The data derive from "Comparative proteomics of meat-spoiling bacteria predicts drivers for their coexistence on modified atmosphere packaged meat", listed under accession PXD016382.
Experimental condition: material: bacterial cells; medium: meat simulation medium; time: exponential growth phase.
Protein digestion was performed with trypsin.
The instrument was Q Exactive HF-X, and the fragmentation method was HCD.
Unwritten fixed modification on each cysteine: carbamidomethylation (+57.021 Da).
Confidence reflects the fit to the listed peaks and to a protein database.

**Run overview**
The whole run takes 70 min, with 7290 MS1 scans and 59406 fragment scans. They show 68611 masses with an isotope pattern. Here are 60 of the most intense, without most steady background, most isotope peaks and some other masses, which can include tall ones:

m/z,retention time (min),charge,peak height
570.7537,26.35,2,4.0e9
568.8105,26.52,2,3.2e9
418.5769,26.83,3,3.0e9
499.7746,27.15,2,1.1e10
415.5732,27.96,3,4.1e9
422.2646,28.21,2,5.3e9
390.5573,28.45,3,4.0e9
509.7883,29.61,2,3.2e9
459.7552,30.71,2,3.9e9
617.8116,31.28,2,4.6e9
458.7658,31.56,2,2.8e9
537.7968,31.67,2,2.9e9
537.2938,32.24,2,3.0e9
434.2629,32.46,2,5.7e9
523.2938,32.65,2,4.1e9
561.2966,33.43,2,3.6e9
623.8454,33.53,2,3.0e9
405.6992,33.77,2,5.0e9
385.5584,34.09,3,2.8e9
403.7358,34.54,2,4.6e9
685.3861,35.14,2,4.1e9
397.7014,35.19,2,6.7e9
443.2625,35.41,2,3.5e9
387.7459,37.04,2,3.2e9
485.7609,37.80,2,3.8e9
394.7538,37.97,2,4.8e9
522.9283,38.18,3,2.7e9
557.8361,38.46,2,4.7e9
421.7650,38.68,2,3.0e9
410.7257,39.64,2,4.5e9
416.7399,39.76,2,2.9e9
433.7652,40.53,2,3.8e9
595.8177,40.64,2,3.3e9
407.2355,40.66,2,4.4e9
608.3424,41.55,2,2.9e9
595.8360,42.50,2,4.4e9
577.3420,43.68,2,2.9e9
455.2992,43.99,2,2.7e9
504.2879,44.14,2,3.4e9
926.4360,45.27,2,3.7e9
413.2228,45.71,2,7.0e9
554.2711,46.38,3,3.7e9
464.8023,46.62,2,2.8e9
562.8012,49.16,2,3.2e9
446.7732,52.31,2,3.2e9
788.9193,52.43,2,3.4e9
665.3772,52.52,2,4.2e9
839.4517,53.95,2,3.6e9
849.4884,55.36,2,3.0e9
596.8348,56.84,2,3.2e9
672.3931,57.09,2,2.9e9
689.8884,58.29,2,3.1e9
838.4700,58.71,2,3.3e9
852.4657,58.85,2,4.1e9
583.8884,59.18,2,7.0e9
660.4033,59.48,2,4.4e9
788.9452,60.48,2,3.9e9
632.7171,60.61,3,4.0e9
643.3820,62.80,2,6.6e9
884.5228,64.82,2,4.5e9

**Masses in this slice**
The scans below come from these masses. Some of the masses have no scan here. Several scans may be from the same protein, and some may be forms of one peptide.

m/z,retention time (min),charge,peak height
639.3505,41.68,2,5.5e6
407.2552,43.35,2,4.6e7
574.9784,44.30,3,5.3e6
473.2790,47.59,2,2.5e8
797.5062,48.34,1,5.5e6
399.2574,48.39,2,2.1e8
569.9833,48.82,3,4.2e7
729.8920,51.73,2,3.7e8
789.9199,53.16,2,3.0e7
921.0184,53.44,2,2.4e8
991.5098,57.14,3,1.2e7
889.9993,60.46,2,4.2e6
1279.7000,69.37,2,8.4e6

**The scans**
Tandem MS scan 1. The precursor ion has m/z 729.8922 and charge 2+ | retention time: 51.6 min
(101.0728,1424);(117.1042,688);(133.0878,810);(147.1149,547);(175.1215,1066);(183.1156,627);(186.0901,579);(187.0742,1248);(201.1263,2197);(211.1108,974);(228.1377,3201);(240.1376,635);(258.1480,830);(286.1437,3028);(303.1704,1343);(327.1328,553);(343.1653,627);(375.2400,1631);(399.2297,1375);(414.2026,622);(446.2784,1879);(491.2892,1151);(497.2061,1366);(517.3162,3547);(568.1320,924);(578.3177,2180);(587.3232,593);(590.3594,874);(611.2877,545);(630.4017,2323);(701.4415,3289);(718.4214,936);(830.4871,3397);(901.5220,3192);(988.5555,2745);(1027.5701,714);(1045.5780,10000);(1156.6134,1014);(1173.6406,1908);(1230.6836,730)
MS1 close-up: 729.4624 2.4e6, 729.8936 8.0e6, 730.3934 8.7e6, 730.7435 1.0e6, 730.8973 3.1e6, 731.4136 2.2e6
Fragment annotation: 175.1215 is y1+ +R, 375.2400 is y3+ +SL, 446.2784 is y4+ +A, 517.3162 is y5+ +A, 630.4017 is y6+ +L, 701.4415 is y7+ +A, 830.4871 is y8+ +E, 901.5220 is y9+ +A, 988.5555 is y10+ +S, 1045.5780 is y11+ +G, 1173.6406 is y12+ +Q, 587.3232 is y12++, 187.0742 is b2+ +AD, 286.1437 is b3+ +V, 414.2026 is b4+ +Q, 1027.5701 is y11-H2O+, 1156.6134 is y12-NH3+, 578.3177 is y12-H2O++, 611.2877 is b7-H2O+, 258.1480 is a3+, 183.1156 is int. SL-H2O, 186.0901 is int. QG, 201.1263 is int. SL, 228.1377 is int. VQ, 343.1653 is int. DVQ, 101.0728 is imm Q
Possible sequences: {"ADVQGSAEALAASLR": "99%"}
Looks chimeric with: EVGNDILQVSGLSK/2 at m/z 729.90, with 147.1149 is y1+, 491.2892 is y5+, 590.3594 is y6+, 718.4214 is y7+, 1230.6836 is y12+

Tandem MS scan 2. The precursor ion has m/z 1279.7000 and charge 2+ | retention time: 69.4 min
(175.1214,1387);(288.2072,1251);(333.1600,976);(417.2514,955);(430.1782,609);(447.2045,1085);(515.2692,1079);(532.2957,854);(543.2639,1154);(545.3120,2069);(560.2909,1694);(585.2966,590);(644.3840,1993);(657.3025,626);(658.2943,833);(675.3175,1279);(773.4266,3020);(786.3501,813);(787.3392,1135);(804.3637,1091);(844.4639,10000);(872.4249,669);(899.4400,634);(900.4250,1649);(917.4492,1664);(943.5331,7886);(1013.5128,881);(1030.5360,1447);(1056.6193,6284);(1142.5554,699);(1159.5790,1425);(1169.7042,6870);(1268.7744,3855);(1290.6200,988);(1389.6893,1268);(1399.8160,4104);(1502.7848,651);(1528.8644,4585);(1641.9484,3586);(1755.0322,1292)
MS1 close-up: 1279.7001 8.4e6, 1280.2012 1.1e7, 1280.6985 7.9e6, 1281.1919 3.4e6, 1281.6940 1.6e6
Fragment annotation: 175.1214 is y1+ +R, 288.2072 is y2+ +L, 417.2514 is y3+ +E, 545.3120 is y4+ +Q, 644.3840 is y5+ +V, 773.4266 is y6+ +E, 844.4639 is y7+ +A, 943.5331 is y8+ +V, 1056.6193 is y9+ +L, 1169.7042 is y10+ +L, 1268.7744 is y11+ +V, 1399.8160 is y12+ +M, 1528.8644 is y13+ +E, 1641.9484 is y14+ +L, 1755.0322 is y15+ +L, 333.1600 is b3+ +FGQ, 447.2045 is b4+ +N, 560.2909 is b5+ +L, 675.3175 is b6+ +D, 804.3637 is b7+ +E, 917.4492 is b8+ +L, 1030.5360 is b9+ +L, 1159.5790 is b10+ +E, 1290.6200 is b11+ +M, 1389.6893 is b12+ +V, 1502.7848 is b13+ +L, 430.1782 is b4-NH3+, 543.2639 is b5-NH3+, 657.3025 is b6-H2O+, 658.2943 is b6-NH3+, 786.3501 is b7-H2O+, 787.3392 is b7-NH3+, 899.4400 is b8-H2O+, 900.4250 is b8-NH3+, 1013.5128 is b9-NH3+, 1142.5554 is b10-NH3+, 532.2957 is a5+
Possible sequences: {"FGQNLDELLEMVLLVAEVQELR": "99%"}

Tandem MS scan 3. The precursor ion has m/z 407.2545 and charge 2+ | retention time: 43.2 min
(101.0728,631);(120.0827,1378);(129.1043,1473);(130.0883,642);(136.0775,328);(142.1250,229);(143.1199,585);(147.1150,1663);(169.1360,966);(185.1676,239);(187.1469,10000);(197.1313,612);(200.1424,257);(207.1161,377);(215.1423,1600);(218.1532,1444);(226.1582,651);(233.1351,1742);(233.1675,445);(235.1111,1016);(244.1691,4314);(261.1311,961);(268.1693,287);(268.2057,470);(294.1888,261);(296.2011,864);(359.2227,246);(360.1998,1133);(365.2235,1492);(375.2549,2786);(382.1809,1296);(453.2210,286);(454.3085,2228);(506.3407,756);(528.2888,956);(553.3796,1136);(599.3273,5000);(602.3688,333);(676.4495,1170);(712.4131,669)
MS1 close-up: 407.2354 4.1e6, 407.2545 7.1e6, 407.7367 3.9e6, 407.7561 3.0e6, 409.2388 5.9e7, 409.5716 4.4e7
Fragment annotation: 147.1150 is y1+ +K, 244.1691 is y2+ +P, 454.3085 is y4+ +PL, 553.3796 is y5+ +V, 261.1311 is b2+ +M[Oxidation]L, 360.1998 is b3+ +V, 129.1043 is y1-H2O+, 130.0883 is y1-NH3+, 226.1582 is y2-H2O+, 197.1313 is b2-CH4SO+, 296.2011 is b3-CH4SO+, 506.3407 is b5-CH4SO+, 233.1351 is a2+, 375.2549 is prec-CH4SO++
Possible sequences: {"M[Oxidation]LVPLPK": "99%"}
Looks chimeric with: TLAYFAK/2 at m/z 407.24, with 215.1423 is b2+, 218.1532 is y2+, 365.2235 is y3+, 528.2888 is y4+, 599.3273 is y5+, 712.4131 is y6+

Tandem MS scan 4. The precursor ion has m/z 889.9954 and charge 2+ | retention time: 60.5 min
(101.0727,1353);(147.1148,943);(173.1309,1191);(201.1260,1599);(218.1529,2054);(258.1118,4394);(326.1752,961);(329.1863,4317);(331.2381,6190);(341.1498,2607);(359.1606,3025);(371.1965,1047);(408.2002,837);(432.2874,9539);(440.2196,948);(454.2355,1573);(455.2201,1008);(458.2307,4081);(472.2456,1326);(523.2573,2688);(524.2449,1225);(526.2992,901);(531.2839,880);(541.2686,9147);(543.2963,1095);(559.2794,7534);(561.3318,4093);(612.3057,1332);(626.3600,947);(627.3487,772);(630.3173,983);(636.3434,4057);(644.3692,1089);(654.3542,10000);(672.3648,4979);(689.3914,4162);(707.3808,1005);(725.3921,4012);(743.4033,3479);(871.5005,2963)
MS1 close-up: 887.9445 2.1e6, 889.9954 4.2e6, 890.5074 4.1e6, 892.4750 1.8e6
Fragment annotation: 147.1148 is y1+ +K, 408.2002 is b3+ +LFM[Oxidation], 543.2963 is y10-NH3++
Possible sequences: {"LFM[Oxidation]LGVVATINQSLEK": "40%", "TVGQYIYRKGSEHLK": "5%", "anything else": "55%"}
More than one sequence is compatible with the scan.

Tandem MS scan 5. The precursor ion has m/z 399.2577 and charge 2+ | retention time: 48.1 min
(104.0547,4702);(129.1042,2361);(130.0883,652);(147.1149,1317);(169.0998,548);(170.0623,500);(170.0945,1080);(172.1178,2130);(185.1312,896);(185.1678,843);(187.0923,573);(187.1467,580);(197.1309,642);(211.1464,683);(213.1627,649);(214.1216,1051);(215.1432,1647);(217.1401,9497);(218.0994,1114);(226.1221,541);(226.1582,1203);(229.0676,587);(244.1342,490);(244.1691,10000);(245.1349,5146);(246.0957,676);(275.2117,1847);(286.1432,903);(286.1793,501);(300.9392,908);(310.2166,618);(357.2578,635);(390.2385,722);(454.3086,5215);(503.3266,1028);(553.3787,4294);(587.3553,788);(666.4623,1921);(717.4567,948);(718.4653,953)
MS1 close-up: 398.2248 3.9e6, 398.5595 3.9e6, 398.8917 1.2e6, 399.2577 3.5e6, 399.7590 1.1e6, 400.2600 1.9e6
Relative to scan 3, this peptide measures about 15.99 Da lighter. The peaks in common include scan 3's y1+, y2+, y4+ and y5+. Shifted by that mass: scan 3's b2+ to 245.1349.
Fragment annotation: 147.1149 is y1+ +K, 244.1691 is y2+ +P, 357.2578 is y3+ +L, 454.3086 is y4+ +P, 553.3787 is y5+ +V, 666.4623 is y6+ +L, 245.1349 is b2+ +ML, 129.1042 is y1-H2O+, 130.0883 is y1-NH3+, 226.1582 is y2-H2O+, 217.1401 is a2+, 185.1678 is int. LV-CO, 197.1309 is int. VP, 211.1464 is int. PL, 213.1627 is int. LV, 310.2166 is int. LVP, 104.0547 is imm M
Possible sequences: {"MLVPLPK": "99%"}

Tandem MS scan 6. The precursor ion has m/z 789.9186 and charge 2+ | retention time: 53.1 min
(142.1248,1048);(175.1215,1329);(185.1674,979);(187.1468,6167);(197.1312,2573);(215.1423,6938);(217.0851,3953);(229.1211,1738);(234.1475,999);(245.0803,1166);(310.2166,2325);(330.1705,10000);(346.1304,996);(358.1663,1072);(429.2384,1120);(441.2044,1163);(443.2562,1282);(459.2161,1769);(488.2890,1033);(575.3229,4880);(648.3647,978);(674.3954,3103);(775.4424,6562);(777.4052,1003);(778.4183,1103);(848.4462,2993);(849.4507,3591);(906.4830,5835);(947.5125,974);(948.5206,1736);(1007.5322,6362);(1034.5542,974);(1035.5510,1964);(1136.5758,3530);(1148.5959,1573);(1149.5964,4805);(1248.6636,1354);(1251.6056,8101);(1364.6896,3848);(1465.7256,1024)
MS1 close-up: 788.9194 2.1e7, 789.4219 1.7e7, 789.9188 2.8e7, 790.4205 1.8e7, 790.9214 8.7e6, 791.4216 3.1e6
Fragment annotation: 175.1215 is y1+ +R, 488.2890 is y4+ +ELA, 575.3229 is y5+ +S, 674.3954 is y6+ +V, 775.4424 is y7+ +T, 906.4830 is y8+ +M, 1007.5322 is y9+ +T, 1136.5758 is y10+ +E, 1251.6056 is y11+ +D, 1364.6896 is y12+ +I, 215.1423 is b2+ +IT, 443.2562 is b4+ +ID, 197.1312 is b2-H2O+, 310.2166 is b3-H2O+, 187.1468 is a2+, 229.1211 is int. ID, 245.0803 is int. DE, 346.1304 is int. DET, 358.1663 is int. IDE, 459.2161 is int. TIDE
Possible sequences: {"ITIDETMTVSELAR": "99%"}
Looks chimeric with: TDLVNSVAEATELSK/2 at m/z 788.92, with 217.0851 is b2+, 234.1475 is y2+, 330.1705 is b3+, 429.2384 is b4+, 648.3647 is y6+, 777.4052 is y7+, 848.4462 is y8+, 947.5125 is y9+, 1034.5542 is y10+, 1148.5959 is y11+

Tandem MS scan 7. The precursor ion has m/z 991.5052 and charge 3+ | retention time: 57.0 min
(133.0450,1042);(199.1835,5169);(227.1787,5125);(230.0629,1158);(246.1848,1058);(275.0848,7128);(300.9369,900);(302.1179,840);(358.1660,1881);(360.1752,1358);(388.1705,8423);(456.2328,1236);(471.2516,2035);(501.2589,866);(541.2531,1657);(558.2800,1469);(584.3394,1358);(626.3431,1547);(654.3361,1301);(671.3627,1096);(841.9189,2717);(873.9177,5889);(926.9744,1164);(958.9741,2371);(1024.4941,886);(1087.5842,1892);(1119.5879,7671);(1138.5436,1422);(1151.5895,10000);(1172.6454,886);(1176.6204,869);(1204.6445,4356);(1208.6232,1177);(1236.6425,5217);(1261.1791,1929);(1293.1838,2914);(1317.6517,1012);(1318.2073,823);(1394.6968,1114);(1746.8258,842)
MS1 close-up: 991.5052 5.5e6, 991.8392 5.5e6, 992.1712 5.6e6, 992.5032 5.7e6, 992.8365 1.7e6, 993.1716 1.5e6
Fragment annotation: 246.1848 is y2+ +VK, 1746.8258 is y15+, 873.9177 is y15++, 958.9741 is y17++ +GI, 1024.4941 is y18++ +M, 1138.5436 is y20++ +NN, 227.1787 is b2+ +LI, 584.3394 is b5+ +IDE, 841.9189 is y15-CH4SO++, 926.9744 is y17-CH4SO++, 199.1835 is a2+, 358.1660 is int. IDE, 471.2516 is int. IIDE
Possible sequences: {"LIIDELNNMGIPVTNHM[Oxidation]SM[Oxidation]LDDEVVK": "90%"}

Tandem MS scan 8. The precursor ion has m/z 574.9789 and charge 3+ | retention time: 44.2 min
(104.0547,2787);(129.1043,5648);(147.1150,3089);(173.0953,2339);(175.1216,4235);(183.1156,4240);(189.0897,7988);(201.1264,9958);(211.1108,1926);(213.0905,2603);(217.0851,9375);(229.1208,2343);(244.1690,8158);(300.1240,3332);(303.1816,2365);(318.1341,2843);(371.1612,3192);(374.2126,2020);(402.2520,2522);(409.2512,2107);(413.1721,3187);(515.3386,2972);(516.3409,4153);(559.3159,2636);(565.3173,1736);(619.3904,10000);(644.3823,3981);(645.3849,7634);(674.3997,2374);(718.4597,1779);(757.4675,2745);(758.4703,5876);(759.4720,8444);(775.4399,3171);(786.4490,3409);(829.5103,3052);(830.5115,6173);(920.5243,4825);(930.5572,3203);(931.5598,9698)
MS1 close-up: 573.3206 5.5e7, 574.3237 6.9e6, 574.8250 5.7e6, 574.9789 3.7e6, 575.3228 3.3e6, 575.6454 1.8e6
Fragment annotation: none
Possible sequences: none found

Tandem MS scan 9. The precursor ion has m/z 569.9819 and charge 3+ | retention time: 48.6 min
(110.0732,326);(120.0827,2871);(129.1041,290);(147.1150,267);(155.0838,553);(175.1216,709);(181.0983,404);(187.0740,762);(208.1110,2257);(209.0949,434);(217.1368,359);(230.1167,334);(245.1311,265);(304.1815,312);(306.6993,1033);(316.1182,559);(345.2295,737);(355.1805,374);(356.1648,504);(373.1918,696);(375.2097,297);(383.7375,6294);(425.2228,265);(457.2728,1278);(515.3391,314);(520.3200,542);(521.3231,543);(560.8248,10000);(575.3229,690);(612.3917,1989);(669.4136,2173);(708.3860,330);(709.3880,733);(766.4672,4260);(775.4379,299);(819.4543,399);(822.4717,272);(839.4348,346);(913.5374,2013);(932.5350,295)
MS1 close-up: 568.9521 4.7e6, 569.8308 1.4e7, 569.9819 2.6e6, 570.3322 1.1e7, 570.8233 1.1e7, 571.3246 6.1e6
Fragment annotation: 175.1216 is y1+ +R, 575.3229 is y5+, 775.4379 is y7+ +TV
Possible sequences: {"KITIDETMTVSELAR selected as M+1": "35%", "anything else": "65%"}

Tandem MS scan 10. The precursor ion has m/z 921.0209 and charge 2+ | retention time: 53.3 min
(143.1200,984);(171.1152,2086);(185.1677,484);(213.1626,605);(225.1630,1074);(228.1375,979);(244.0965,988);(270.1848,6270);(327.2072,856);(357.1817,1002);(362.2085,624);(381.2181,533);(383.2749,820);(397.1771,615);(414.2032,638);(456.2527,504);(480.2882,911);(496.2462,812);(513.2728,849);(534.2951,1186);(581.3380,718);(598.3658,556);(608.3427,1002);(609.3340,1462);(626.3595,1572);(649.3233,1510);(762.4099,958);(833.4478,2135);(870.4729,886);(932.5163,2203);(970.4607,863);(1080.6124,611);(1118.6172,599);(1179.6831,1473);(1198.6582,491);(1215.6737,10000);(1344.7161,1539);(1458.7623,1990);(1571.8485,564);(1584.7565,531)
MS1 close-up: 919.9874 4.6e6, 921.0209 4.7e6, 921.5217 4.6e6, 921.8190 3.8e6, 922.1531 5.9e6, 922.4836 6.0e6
Fragment annotation: 362.2085 is y3+ +TNK, 534.2951 is y5+ +TA, 649.3233 is y6+ +D, 762.4099 is y7+ +L, 833.4478 is y8+ +A, 932.5163 is y9+ +V, 1118.6172 is y11+ +SV, 1215.6737 is y12+ +P, 608.3427 is y12++, 1344.7161 is y13+ +E, 1458.7623 is y14+ +N, 1571.8485 is y15+ +L, 171.1152 is b2+ +GI, 270.1848 is b3+ +V, 383.2749 is b4+ +L, 626.3595 is b6+ +NE, 1198.6582 is y12-NH3+, 480.2882 is b5-NH3+, 609.3340 is b6-NH3+, 143.1200 is a2+, 598.3658 is a6+, 185.1677 is int. IV-CO, 213.1626 is int. IV, 228.1375 is int. LN, 244.0965 is int. NE, 327.2072 is int. VLN, 357.1817 is int. LNE, 456.2527 is int. VLNE
Possible sequences: {"GIVLNEPSVVALDTATNK": "99%"}
Looks chimeric with: RGAINMNLPLVPETTSVGTYETSQGK/3 at m/z 921.82, with 870.4729 is b8+, 970.4607 is y9+, 1080.6124 is b10+, 1179.6831 is b11+, 1584.7565 is y15+

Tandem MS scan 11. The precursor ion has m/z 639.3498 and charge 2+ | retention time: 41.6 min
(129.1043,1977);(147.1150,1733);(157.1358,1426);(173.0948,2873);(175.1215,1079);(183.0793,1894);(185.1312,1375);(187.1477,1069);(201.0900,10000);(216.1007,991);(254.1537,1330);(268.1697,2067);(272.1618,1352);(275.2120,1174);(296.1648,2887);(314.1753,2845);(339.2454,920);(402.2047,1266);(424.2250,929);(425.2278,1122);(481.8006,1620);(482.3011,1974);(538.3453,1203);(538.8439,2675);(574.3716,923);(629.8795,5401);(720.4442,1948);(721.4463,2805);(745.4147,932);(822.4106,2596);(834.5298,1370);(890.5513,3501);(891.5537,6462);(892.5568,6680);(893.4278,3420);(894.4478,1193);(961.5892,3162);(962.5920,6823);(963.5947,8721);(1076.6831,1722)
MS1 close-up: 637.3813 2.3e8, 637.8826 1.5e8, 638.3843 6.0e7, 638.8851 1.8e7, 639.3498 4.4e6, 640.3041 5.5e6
Fragment annotation: 147.1150 is y1+ +K, 402.2047 is y4+ +TD[Dehydrated]G, 822.4106 is y8+, 272.1618 is b3+ +IGT, 129.1043 is y1-H2O+, 254.1537 is b3-H2O+
Possible sequences: {"IGTIAGTYVTD[Dehydrated]GK": "20%", "IGTIAGTYVT[Dehydrated]DGK": "15%", "anything else": "65%"}
These differ only in where the modification sits.

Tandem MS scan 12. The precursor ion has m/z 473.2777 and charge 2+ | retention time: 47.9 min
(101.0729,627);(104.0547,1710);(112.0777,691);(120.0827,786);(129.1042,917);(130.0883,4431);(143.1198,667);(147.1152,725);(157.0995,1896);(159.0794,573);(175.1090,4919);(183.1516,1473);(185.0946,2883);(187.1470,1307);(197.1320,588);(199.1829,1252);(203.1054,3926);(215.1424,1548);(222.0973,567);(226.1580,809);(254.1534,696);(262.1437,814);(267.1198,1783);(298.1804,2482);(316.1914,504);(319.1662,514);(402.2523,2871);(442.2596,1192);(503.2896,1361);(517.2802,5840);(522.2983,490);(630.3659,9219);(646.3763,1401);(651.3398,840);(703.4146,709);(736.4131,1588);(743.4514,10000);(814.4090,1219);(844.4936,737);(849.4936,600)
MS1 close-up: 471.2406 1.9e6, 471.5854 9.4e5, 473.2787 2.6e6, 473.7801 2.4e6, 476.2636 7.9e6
Fragment annotation: 402.2523 is y3+ +NLR, 517.2802 is y4+ +D, 630.3659 is y5+ +L, 743.4514 is y6+ +L, 844.4936 is y7+ +T, 203.1054 is b2+ +TT, 316.1914 is b3+ +L, 185.0946 is b2-H2O+, 298.1804 is b3-H2O+, 175.1090 is a2+, 187.1470 is int. TL-CO, 197.1320 is int. TL-H2O, 215.1424 is int. TL
Possible sequences: {"TTLLDNLR": "99%"}

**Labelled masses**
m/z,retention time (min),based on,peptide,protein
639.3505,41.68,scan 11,IGTIAGTYVTD[Dehydrated]GK (only a guess),"infB, if the peptide is right"
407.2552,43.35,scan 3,M[Oxidation]LVPLPK,infB
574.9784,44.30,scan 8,no label,-
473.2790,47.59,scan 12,TTLLDNLR,infB
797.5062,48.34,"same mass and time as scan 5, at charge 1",MLVPLPK,infB
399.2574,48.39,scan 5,MLVPLPK,infB
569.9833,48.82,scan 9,KITIDETMTVSELAR selected as M+1 (only a guess),"infB, if the peptide is right"
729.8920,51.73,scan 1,ADVQGSAEALAASLR,infB
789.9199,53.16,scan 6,ITIDETMTVSELAR,infB
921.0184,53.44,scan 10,GIVLNEPSVVALDTATNK,mbl
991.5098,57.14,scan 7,LIIDELNNMGIPVTNHM[Oxidation]SM[Oxidation]LDDEVVK,infB
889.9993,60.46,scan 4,LFM[Oxidation]LGVVATINQSLEK (only a guess),"infB, if the peptide is right"
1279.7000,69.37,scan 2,FGQNLDELLEMVLLVAEVQELR,infB

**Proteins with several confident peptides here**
- Scans 1, 2, 3, 5, 6, 7 and 12: 6 peptides of Translation initiation factor IF-2 (infB, A0A1D2K5S3). These scans cover residues 19-44, 186-192, 194-207, 291-298, 423-444 and 581-595 of its 777 residues. Scans 4, 9 and 11 may belong here too.